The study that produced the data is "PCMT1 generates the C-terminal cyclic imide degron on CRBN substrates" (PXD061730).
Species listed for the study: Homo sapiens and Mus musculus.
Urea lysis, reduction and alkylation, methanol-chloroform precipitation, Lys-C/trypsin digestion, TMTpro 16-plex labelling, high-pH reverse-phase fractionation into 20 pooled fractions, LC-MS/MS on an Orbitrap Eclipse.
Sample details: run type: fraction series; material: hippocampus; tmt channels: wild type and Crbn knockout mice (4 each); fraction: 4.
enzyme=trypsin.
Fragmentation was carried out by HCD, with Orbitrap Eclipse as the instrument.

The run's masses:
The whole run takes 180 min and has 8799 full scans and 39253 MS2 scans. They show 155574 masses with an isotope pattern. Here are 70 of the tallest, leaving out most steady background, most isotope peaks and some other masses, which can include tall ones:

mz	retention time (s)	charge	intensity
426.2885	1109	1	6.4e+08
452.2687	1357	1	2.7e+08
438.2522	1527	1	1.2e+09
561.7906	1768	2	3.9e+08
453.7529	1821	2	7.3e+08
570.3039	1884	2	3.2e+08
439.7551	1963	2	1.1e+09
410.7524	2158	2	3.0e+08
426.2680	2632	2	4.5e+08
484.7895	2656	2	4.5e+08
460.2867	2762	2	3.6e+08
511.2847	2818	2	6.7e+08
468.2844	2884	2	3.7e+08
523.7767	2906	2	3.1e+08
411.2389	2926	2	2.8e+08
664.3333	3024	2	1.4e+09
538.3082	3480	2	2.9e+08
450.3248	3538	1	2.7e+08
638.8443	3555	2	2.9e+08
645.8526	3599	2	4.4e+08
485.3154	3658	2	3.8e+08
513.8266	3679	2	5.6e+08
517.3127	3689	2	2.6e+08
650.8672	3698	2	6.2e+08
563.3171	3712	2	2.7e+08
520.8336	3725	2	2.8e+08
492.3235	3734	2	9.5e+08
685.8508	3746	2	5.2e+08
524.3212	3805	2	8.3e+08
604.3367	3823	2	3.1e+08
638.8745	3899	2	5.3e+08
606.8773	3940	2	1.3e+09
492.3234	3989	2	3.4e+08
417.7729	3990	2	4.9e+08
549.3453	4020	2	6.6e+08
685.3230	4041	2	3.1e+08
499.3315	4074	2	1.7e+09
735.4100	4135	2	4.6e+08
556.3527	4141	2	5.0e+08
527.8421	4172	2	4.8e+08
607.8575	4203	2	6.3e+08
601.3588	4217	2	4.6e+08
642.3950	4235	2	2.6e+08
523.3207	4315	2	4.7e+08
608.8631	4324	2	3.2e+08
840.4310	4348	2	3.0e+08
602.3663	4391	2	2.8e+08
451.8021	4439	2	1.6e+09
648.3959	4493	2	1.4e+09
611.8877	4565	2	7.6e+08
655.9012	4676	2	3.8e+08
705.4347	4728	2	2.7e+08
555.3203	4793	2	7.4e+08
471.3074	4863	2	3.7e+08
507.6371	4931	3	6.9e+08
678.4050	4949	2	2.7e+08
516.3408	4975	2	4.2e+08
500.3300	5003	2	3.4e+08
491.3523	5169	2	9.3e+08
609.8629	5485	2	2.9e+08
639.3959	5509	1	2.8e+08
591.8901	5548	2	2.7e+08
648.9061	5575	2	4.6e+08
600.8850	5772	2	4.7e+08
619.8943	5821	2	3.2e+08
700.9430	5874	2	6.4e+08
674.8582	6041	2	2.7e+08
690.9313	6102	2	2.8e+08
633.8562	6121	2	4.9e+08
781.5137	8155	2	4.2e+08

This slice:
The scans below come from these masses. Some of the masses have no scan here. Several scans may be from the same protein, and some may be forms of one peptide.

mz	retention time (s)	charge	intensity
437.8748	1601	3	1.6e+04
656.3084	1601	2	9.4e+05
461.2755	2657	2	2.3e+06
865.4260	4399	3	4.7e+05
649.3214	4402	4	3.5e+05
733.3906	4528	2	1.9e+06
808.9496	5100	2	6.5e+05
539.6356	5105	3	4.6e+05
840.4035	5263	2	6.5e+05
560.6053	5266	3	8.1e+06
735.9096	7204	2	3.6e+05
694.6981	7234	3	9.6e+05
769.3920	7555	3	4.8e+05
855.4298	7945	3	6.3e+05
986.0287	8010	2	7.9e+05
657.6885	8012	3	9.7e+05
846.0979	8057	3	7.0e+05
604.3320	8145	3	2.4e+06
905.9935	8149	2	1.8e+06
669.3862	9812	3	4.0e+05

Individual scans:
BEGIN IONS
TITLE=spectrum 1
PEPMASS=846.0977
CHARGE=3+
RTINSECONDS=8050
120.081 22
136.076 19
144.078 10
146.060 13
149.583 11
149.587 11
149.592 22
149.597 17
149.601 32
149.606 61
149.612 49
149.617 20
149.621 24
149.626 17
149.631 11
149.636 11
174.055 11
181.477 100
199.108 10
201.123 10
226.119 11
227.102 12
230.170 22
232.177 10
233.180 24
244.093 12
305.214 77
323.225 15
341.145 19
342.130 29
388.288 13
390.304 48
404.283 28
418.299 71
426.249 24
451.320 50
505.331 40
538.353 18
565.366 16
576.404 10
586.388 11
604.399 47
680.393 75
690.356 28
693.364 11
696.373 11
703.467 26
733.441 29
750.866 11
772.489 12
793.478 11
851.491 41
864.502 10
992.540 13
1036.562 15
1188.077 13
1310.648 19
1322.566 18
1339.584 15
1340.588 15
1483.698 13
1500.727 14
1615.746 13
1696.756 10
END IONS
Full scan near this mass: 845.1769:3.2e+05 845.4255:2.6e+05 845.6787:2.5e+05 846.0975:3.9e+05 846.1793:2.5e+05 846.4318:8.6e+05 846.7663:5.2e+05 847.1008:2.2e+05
Best hit: (tmtpro)-IFDLQDW(kyn)SQEDERDK(tmtpro)
Probability: 0.90
Alternative assignments: n/a
Fragment matches: 120.081 = immonium F, 305.214 = intact tag, 390.304 = a1, 418.299 = b1, 426.249 = y4++, 451.320 = y1, 565.366 = b2, 680.393 = b3, 750.866 = y9++, 793.478 = b4, 851.491 = y4, 1036.562 = b6, 1310.648 = y8, 1483.698 = y9-NH3, 1500.727 = y9, 1615.746 = y10

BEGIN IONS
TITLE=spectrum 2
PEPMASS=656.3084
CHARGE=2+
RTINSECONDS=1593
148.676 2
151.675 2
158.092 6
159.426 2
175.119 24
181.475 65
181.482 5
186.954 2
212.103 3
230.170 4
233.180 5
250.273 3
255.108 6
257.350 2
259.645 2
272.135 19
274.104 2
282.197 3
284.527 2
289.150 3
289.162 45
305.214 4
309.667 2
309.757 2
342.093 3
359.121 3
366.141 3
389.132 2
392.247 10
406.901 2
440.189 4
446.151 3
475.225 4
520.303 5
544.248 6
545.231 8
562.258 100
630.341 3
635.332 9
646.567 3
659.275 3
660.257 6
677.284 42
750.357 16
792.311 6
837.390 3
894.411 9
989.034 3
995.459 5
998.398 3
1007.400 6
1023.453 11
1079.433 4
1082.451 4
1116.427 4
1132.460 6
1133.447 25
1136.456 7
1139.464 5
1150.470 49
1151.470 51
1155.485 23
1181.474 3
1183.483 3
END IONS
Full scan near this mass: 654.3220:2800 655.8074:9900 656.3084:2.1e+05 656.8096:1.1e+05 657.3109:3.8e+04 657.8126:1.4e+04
Best hit: (tmtpro)-SQDDSGENR
Probability: 0.99
Alternative assignments: n/a
Fragment matches: 158.092 = y1-NH3, 175.119 = y1, 272.135 = y2-NH3, 274.104 = int(SGE), 289.162 = y2, 305.214 = intact tag, 359.121 = int(QDD), 389.132 = int(DSGE), 392.247 = b1, 446.151 = int(QDDS), 475.225 = y4, 520.303 = b2, 544.248 = y5-H2O, 545.231 = y5-NH3, 562.258 = y5, 635.332 = b3, 659.275 = y6-H2O, 660.257 = y6-NH3, 677.284 = y6, 750.357 = b4, 792.311 = y7, 837.390 = b5, 894.411 = b6, 995.459 = a7, 1023.453 = b7

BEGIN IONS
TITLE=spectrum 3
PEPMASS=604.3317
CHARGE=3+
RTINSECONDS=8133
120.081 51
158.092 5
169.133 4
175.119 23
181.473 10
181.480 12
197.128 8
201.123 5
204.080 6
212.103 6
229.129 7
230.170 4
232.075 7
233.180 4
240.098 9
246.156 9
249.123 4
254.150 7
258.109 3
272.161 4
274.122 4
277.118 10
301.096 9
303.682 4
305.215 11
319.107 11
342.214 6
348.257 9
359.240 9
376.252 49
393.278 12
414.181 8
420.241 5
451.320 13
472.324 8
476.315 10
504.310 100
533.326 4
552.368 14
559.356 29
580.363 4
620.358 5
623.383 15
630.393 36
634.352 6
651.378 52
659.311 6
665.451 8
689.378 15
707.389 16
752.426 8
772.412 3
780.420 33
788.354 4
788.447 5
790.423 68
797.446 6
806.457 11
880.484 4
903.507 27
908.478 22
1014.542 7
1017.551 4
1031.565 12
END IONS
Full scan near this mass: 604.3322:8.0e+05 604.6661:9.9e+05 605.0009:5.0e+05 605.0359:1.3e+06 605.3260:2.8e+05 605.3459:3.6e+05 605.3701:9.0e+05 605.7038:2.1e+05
Best hit: (tmtpro)-AQFEQLC(cam)ASLLAR
Probability: 0.99
Alternative assignments: n/a
Fragment matches: 120.081 = immonium F, 158.092 = y1-NH3, 175.119 = y1, 201.123 = int(SL), 204.080 = int(C(cam)A-CO), 229.129 = y2-NH3, 232.075 = int(C(cam)A), 240.098 = int(EQ-H2O), 246.156 = y2, 249.123 = int(FE-CO), 254.150 = int(ASL-H2O), 258.109 = int(EQ), 272.161 = int(ASL), 274.122 = int(LC(cam)), 277.118 = int(FE), 301.096 = int(C(cam)AS-H2O), 305.215 = intact tag, 319.107 = int(C(cam)AS), 342.214 = y3-NH3, 348.257 = a1, 359.240 = y3, 376.252 = b1, 472.324 = y4, 476.315 = a2, 504.310 = b2, 559.356 = y5, 623.383 = a3, 630.393 = y6, 634.352 = b3-NH3, 651.378 = b3, 752.426 = a4, 772.412 = y7-H2O, 780.420 = b4, 790.423 = y7, 880.484 = a5, 903.507 = y8, 908.478 = b5, 1014.542 = y9-NH3, 1031.565 = y9
Probable co-eluting peptide: (tmtpro)-DLSSVQTLLTK(tmtpro)/3 at m/z 605.04, with 451.320 = y1, 533.326 = b2, 552.368 = y2, 620.358 = b3, 665.451 = y3, 707.389 = b4, 806.457 = b5

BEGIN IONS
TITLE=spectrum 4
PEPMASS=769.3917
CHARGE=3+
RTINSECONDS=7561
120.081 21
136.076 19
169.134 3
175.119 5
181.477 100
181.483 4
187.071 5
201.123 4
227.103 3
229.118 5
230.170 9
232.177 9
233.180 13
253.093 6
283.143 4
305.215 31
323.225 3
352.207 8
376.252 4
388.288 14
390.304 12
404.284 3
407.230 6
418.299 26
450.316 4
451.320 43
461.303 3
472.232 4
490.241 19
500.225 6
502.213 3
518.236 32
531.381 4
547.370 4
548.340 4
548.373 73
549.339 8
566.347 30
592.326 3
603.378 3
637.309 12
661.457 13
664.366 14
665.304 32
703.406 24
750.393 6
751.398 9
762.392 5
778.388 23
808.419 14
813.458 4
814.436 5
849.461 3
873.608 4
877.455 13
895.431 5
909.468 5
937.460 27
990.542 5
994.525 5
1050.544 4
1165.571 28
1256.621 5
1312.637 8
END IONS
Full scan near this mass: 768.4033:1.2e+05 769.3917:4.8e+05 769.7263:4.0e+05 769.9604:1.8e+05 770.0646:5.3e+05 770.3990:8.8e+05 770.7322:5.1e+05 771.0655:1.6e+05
Best hit: (tmtpro)-IMDSGELDFYQHDK(tmtpro)
Probability: 0.99
Alternative assignments: n/a
Fragment matches: 120.081 = immonium F, 136.076 = immonium Y, 187.071 = int(GE), 201.123 = int(LD-CO), 229.118 = int(LD), 253.093 = int(HD), 305.215 = intact tag, 352.207 = y3++, 390.304 = a1, 407.230 = y4-H2O++, 418.299 = b1, 451.320 = y1, 548.340 = y2-H2O, 549.339 = b2, 566.347 = y2, 664.366 = b3, 703.406 = y3, 751.398 = b4, 778.388 = y10++, 808.419 = b5, 813.458 = y4-H2O, 814.436 = y4-NH3, 909.468 = a6, 937.460 = b6, 994.525 = y5, 1050.544 = b7, 1165.571 = b8, 1256.621 = y7, 1312.637 = b9

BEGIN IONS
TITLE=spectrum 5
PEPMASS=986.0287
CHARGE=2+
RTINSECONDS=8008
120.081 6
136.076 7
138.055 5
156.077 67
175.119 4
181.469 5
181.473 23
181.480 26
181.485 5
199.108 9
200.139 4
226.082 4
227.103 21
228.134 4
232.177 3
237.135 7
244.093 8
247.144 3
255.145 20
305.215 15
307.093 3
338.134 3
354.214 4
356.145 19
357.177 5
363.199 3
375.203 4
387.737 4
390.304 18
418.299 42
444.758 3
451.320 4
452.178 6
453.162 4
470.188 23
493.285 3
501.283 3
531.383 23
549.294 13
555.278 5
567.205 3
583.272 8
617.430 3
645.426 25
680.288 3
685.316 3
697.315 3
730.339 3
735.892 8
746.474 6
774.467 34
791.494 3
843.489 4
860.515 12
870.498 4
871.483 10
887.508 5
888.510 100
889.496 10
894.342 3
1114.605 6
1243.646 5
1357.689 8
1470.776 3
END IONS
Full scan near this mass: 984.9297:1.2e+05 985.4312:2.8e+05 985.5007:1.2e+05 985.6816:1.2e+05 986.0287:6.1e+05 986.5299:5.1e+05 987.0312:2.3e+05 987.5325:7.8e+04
Best hit: (tmtpro)-ILNENPEENLFVVH
Probability: 0.99
Alternative assignments: n/a
Fragment matches: 120.081 = immonium F, 156.077 = y1, 199.108 = int(PE-CO), 200.139 = int(LN-CO), 226.082 = int(NE-H2O), 227.103 = int(PE), 228.134 = int(LN), 237.135 = y2-H2O, 244.093 = int(NE), 247.144 = int(FV), 255.145 = y2, 305.215 = intact tag, 338.134 = int(PEE-H2O), 354.214 = y3, 356.145 = int(PEE), 357.177 = int(LNE), 375.203 = int(NLF), 390.304 = a1, 418.299 = b1, 470.188 = int(ENPE), 501.283 = y4, 531.383 = b2, 583.272 = int(PEENL), 617.430 = a3, 645.426 = b3, 730.339 = int(PEENLF), 746.474 = a4, 774.467 = b4, 860.515 = a5, 870.498 = b5-H2O, 871.483 = b5-NH3, 888.510 = b5, 1114.605 = b7, 1243.646 = b8, 1357.689 = b9, 1470.776 = b10

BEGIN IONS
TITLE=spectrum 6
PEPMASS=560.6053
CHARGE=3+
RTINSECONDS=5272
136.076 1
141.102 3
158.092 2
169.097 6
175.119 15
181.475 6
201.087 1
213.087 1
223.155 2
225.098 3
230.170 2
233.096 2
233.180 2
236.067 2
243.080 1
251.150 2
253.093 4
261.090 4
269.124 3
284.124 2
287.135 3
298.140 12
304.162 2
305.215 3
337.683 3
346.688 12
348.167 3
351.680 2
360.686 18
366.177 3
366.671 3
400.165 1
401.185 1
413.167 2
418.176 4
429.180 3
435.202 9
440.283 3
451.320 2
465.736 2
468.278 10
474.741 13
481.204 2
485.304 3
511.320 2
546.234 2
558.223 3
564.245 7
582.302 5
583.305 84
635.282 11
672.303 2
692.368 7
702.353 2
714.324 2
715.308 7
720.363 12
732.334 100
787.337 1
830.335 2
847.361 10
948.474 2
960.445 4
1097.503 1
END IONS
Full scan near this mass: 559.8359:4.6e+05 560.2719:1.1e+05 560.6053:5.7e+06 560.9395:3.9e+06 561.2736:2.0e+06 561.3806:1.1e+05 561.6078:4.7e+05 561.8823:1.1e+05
Best hit: (tmtpro)-YDHLDPAEMER
Probability: 0.99
Alternative assignments: n/a
Fragment matches: 136.076 = immonium Y, 141.102 = int(PA-CO), 158.092 = y1-NH3, 169.097 = int(PA), 175.119 = y1, 201.087 = int(AE), 213.087 = int(DP), 223.155 = int(HL-CO), 225.098 = int(DH-CO), 233.096 = int(EM-CO), 243.080 = int(EM-H2O), 251.150 = int(HL), 253.093 = int(DH), 261.090 = int(EM), 284.124 = int(DPA), 287.135 = y2-NH3, 298.140 = int(PAE), 304.162 = y2, 305.215 = intact tag, 351.680 = b3-H2O++, 360.686 = b3++, 366.177 = int(DHL), 366.671 = y6++, 413.167 = int(DPAE), 418.176 = y3-NH3, 429.180 = int(PAEM), 435.202 = y3, 440.283 = a1, 465.736 = b5-H2O++, 468.278 = b1, 474.741 = b5++, 481.204 = int(DHLD), 546.234 = y4-H2O, 558.223 = int(PAEME), 564.245 = y4, 583.305 = b2, 635.282 = y5, 692.368 = a3, 702.353 = b3-H2O, 714.324 = y6-H2O, 715.308 = y6-NH3, 720.363 = b3, 732.334 = y6, 830.335 = y7-NH3, 847.361 = y7, 948.474 = b5, 960.445 = y8, 1097.503 = y9

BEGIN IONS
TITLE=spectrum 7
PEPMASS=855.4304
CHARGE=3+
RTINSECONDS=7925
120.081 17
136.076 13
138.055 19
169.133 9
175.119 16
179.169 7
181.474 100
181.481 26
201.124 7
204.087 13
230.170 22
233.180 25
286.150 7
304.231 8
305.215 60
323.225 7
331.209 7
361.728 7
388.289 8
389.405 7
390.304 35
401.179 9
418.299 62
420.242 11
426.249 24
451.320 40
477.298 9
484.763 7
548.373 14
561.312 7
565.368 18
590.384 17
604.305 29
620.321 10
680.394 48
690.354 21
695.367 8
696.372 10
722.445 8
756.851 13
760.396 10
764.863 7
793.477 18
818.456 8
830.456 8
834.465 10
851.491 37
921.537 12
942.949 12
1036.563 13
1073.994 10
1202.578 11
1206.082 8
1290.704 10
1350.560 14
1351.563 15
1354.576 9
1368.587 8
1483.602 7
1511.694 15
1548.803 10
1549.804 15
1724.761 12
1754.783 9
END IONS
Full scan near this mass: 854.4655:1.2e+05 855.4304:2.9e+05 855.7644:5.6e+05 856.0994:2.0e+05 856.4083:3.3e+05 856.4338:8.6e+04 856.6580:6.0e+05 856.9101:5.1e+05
Relative to scan 1, this peptide measures about 28.00 Da heavier. Recurring here: that scan's b1, b2, b3, b4, b6, y1, y4 and y4++. Shifted by that mass, divided by the ion's charge: scan 1's y9++ to 764.863.
Best hit: (tmtpro)-IFDLQDW(diox)SQEDERDK(tmtpro)
Probability: 0.85
Alternative assignments: n/a
Fragment matches: 120.081 = immonium F, 305.215 = intact tag, 361.728 = y3++, 390.304 = a1, 401.179 = int(DER), 418.299 = b1, 426.249 = y4++, 451.320 = y1, 565.368 = b2, 680.394 = b3, 722.445 = y3, 764.863 = y9++, 793.477 = b4, 834.465 = y4-NH3, 851.491 = y4, 921.537 = b5, 942.949 = y12++, 1036.563 = b6, 1073.994 = y14++, 1511.694 = y9-NH3, 1754.783 = y11-NH3

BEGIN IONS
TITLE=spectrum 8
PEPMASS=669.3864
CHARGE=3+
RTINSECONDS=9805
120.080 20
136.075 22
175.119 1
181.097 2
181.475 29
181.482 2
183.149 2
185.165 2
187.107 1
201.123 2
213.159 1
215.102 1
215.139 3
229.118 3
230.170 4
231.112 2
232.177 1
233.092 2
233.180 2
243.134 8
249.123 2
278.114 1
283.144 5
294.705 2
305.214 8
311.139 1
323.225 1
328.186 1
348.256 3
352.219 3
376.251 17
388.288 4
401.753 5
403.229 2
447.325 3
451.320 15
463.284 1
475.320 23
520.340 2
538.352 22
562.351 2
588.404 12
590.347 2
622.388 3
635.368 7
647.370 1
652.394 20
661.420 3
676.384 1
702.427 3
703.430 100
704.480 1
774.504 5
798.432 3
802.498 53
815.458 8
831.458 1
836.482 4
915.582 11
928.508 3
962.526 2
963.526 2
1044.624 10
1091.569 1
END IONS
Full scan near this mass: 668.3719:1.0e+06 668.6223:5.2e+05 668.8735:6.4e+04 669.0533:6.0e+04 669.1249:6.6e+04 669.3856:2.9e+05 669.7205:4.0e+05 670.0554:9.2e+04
Best hit: (tmtpro)-AVLDVLEFYNSK(tmtpro)
Probability: 0.99
Alternative assignments: n/a
Fragment matches: 120.080 = immonium F, 136.075 = immonium Y, 185.165 = int(VL-CO), 187.107 = int(DV-CO), 201.123 = int(LD-CO), 213.159 = int(VL), 215.102 = int(DV), 215.139 = int(LE-CO), 229.118 = int(LD), 243.134 = int(LE), 278.114 = int(YN), 283.144 = int(FY-CO), 305.214 = intact tag, 311.139 = int(FY), 328.186 = int(VLD), 348.256 = a1, 376.251 = b1, 447.325 = a2, 451.320 = y1, 475.320 = b2, 520.340 = y2-H2O, 538.352 = y2, 588.404 = b3, 635.368 = y3-NH3, 652.394 = y3, 703.430 = b4, 774.504 = a5, 798.432 = y4-NH3, 802.498 = b5, 815.458 = y4, 915.582 = b6, 962.526 = y5, 1044.624 = b7, 1091.569 = y6

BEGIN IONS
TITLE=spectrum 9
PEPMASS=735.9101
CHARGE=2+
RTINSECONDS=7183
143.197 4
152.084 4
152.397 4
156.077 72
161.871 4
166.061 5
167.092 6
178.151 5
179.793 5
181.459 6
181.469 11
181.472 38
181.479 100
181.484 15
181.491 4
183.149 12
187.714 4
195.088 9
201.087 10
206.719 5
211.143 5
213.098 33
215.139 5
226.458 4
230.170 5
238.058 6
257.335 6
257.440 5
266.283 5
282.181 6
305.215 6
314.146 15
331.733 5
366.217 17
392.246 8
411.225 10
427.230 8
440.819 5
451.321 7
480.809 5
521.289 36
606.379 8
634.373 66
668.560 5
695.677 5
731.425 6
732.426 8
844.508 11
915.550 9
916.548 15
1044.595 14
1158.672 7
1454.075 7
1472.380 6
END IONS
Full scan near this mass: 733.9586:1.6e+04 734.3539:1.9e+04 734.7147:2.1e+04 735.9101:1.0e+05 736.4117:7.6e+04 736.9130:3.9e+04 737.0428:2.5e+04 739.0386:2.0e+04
Best hit: (tmtpro)-SELPIAELTGH
Probability: 0.99
Alternative assignments: n/a
Fragment matches: 156.077 = y1, 183.149 = int(LP-CO), 195.088 = y2-H2O, 201.087 = int(AE), 211.143 = int(LP), 213.098 = y2, 215.139 = int(LT), 282.181 = int(PIA), 305.215 = intact tag, 314.146 = y3, 392.246 = b1, 411.225 = int(PIAE), 427.230 = y4, 521.289 = b2, 606.379 = a3, 634.373 = b3, 731.425 = b4, 844.508 = b5, 915.550 = b6, 1044.595 = b7

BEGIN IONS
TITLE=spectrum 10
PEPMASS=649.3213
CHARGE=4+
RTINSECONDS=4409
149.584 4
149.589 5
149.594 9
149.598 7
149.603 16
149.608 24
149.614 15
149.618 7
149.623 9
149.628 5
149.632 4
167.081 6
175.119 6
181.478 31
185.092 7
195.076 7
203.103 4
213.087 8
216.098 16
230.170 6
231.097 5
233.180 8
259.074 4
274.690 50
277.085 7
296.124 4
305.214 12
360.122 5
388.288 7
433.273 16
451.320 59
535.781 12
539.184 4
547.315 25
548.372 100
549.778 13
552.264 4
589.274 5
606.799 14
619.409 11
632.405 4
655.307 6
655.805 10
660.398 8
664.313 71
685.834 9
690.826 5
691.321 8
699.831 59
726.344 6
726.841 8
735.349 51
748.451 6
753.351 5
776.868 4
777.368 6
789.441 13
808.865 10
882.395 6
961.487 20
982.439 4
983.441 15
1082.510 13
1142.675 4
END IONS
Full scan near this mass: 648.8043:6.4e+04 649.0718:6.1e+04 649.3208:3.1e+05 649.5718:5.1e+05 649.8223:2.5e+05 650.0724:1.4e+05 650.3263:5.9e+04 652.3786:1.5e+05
Best hit: (tmtpro)-QNLEGDHNDAAM(ox)ETEAPK(tmtpro)
Probability: 0.99
Alternative assignments: n/a
Fragment matches: 203.103 = int(ET-CO), 213.087 = int(ET-H2O), 231.097 = int(ET), 259.074 = int(M(ox)E-H2O), 274.690 = y2++, 277.085 = int(M(ox)E), 305.214 = intact tag, 433.273 = b1, 451.320 = y1, 547.315 = b2, 548.372 = y2, 549.778 = b7++, 606.799 = b8++, 619.409 = y3, 632.405 = a3, 655.307 = b9-H2O++, 655.805 = b9-NH3++, 660.398 = b3, 664.313 = b9++, 690.826 = b10-H2O++, 691.321 = b10-NH3++, 699.831 = b10++, 726.344 = b11-H2O++, 726.841 = b11-NH3++, 735.349 = b11++, 748.451 = y4, 789.441 = b4, 808.865 = b12++, 961.487 = b6

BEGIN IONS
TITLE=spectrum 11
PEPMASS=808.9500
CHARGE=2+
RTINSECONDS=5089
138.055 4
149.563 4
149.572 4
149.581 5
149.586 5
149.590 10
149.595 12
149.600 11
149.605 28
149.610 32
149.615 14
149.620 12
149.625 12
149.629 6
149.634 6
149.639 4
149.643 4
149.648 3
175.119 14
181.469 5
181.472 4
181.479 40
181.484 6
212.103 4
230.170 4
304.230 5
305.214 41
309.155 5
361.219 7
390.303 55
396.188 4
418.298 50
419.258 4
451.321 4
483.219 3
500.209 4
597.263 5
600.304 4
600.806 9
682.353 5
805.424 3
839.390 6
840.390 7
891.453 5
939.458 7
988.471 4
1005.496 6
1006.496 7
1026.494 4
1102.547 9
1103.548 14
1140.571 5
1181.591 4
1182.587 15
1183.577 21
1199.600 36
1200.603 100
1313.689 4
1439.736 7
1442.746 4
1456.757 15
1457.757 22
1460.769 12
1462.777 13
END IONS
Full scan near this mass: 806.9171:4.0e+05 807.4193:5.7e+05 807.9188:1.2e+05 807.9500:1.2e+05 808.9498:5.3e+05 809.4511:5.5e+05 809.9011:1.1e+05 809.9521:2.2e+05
Best hit: (tmtpro)-IPPNSSNLEVSR
Probability: 0.99
Alternative assignments: n/a
Fragment matches: 175.119 = y1, 305.214 = intact tag, 309.155 = int(PPN), 361.219 = y3, 390.303 = a1, 396.188 = int(PPNS), 418.298 = b1, 483.219 = int(PPNSS), 500.209 = int(PNSSN), 597.263 = int(PPNSSN), 600.304 = y11++, 891.453 = y8, 988.471 = y9-NH3, 1005.496 = y9, 1006.496 = y9 M+1, 1102.547 = y10, 1181.591 = y11-H2O, 1199.600 = y11

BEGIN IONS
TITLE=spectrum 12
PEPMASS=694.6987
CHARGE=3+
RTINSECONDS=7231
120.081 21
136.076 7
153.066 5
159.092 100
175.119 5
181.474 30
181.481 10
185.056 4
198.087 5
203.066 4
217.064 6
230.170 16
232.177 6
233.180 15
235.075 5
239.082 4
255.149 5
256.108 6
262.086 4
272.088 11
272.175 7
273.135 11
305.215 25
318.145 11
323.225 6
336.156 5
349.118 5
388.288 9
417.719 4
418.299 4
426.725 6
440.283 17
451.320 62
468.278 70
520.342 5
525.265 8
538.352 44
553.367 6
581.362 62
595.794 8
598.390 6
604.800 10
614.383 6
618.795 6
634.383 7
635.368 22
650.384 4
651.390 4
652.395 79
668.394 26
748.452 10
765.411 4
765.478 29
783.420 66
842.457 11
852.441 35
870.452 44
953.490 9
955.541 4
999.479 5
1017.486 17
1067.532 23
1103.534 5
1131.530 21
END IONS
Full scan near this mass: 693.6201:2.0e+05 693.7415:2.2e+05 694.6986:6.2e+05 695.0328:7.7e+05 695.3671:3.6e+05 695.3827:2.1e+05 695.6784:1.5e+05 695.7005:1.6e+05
Best hit: (tmtpro)-YISDSM(ox)NWLNSK(tmtpro)
Probability: 0.99
Alternative assignments: n/a
Fragment matches: 136.076 = immonium Y, 159.092 = immonium W, 185.056 = int(SD-H2O), 203.066 = int(SD), 217.064 = int(SM(ox)-H2O), 235.075 = int(SM(ox)), 262.086 = int(M(ox)N), 305.215 = intact tag, 349.118 = int(SM(ox)N), 440.283 = a1, 451.320 = y1, 468.278 = b1, 520.342 = y2-H2O, 538.352 = y2, 553.367 = a2, 581.362 = b2, 634.383 = y3-H2O, 635.368 = y3-NH3, 650.384 = b3-H2O, 652.395 = y3, 668.394 = b3, 748.452 = y4-NH3, 765.411 = b4-H2O, 765.478 = y4, 783.420 = b4, 842.457 = a5, 852.441 = b5-H2O, 870.452 = b5, 953.490 = b6-CH4SO, 999.479 = b6-H2O, 1017.486 = b6, 1067.532 = b7-CH4SO, 1103.534 = a7, 1131.530 = b7

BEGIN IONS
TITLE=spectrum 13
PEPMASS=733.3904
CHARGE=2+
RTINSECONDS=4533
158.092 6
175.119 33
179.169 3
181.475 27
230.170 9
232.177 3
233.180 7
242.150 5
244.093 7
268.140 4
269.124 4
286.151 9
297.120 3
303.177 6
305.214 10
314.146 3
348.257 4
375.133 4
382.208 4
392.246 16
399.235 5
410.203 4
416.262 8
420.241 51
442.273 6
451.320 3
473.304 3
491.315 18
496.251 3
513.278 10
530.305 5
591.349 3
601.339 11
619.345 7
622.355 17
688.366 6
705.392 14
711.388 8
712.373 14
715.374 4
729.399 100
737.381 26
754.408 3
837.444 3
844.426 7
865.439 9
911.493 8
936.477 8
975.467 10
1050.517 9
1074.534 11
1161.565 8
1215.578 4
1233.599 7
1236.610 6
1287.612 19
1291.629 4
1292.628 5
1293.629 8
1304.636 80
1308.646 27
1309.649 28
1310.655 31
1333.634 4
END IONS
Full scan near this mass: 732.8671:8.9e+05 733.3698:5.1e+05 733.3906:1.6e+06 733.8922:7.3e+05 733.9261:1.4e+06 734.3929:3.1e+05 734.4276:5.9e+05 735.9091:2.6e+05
Best hit: (tmtpro)-SVMDQANLQR
Probability: 0.99
Alternative assignments: n/a
Fragment matches: 158.092 = y1-NH3, 175.119 = y1, 242.150 = int(LQ), 244.093 = int(DQ), 286.151 = y2-NH3, 303.177 = y2, 305.214 = intact tag, 314.146 = int(QAN), 375.133 = int(MDQ), 392.246 = b1, 399.235 = y3-NH3, 416.262 = y3, 473.304 = b2-H2O, 491.315 = b2, 513.278 = y4-NH3, 530.305 = y4, 601.339 = y5, 622.355 = b3, 712.373 = y6-NH3, 729.399 = y6, 737.381 = b4, 837.444 = a5, 844.426 = y7, 865.439 = b5, 936.477 = b6, 975.467 = y8, 1050.517 = b7, 1074.534 = y9

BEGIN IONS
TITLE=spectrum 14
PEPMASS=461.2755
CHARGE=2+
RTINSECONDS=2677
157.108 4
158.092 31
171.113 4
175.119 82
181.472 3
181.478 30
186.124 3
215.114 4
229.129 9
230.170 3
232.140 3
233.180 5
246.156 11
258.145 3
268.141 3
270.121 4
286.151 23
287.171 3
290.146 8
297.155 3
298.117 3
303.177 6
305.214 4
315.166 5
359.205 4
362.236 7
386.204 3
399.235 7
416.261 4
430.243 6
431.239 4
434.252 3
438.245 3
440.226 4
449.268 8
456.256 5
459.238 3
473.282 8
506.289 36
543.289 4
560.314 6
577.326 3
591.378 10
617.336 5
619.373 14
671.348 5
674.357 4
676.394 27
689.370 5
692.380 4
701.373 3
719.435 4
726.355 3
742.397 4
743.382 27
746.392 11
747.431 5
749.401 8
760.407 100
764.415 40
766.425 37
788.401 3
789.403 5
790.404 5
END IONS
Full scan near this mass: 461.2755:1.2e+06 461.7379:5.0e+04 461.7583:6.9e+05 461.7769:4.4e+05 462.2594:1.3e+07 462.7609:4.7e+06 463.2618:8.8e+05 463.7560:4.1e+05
Best hit: (tmtpro)-GSGLGAR
Probability: 0.90
Alternative assignments: n/a
Fragment matches: 157.108 = y1-H2O, 158.092 = y1-NH3, 171.113 = int(GL), 175.119 = y1, 229.129 = y2-NH3, 246.156 = y2, 258.145 = int(SGL), 286.151 = y3-NH3, 303.177 = y3, 305.214 = intact tag, 315.166 = int(SGLG), 362.236 = b1, 399.235 = y4-NH3, 416.261 = y4, 449.268 = b2, 456.256 = y5-NH3, 473.282 = y5, 506.289 = b3, 543.289 = y6-NH3, 560.314 = y6, 591.378 = a4, 619.373 = b4, 676.394 = b5, 719.435 = a6, 747.431 = b6

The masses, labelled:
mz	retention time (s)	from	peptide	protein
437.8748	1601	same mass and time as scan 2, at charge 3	(tmtpro)-SQDDSGENR	Rbm10
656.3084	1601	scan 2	(tmtpro)-SQDDSGENR	Rbm10
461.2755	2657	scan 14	(tmtpro)-GSGLGAR	Rbm10
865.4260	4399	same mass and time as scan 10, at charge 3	(tmtpro)-QNLEGDHNDAAM(ox)ETEAPK(tmtpro)	Hspa4l
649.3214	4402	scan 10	(tmtpro)-QNLEGDHNDAAM(ox)ETEAPK(tmtpro)	Hspa4l
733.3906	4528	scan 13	(tmtpro)-SVMDQANLQR	Hspa4l
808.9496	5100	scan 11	(tmtpro)-IPPNSSNLEVSR	Ermn
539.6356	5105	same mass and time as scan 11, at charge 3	(tmtpro)-IPPNSSNLEVSR	Ermn
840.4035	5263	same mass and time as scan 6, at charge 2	(tmtpro)-YDHLDPAEMER	Hspa4l
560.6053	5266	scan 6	(tmtpro)-YDHLDPAEMER	Hspa4l
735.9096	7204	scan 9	(tmtpro)-SELPIAELTGH	Wdr26
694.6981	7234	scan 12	(tmtpro)-YISDSM(ox)NWLNSK(tmtpro)	Hspa4l
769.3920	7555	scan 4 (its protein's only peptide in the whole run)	(tmtpro)-IMDSGELDFYQHDK(tmtpro)	Gmeb2 (rests on one peptide)
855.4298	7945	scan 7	(tmtpro)-IFDLQDW(diox)SQEDERDK(tmtpro)	Sucla2
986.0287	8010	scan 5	(tmtpro)-ILNENPEENLFVVH	Ermn
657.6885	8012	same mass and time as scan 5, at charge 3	(tmtpro)-ILNENPEENLFVVH	Ermn
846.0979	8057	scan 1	(tmtpro)-IFDLQDW(kyn)SQEDERDK(tmtpro)	Sucla2
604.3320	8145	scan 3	(tmtpro)-AQFEQLC(cam)ASLLAR	Hspa4l
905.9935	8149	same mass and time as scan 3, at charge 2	(tmtpro)-AQFEQLC(cam)ASLLAR	Hspa4l
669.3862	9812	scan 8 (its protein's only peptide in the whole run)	(tmtpro)-AVLDVLEFYNSK(tmtpro)	Pak1 (rests on one peptide)

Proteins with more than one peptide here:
- Scans 2 and 14: 2 peptides of RNA-binding protein 10 (Rbm10, Q99KG3). These scans cover residues 22-30 and 896-902 of its 930 residues.
- Scans 3, 6, 10, 12 and 13: 5 peptides of Heat shock 70 kDa protein 4L (Hspa4l, P48722). These scans cover residues 304-316, 323-332, 501-518, 726-736 and 740-751 of its 838 residues.
- Scans 5 and 11: 2 peptides of Ermin (Ermn, Q5EBJ4). These scans cover residues 78-91 and 118-129 of its 281 residues.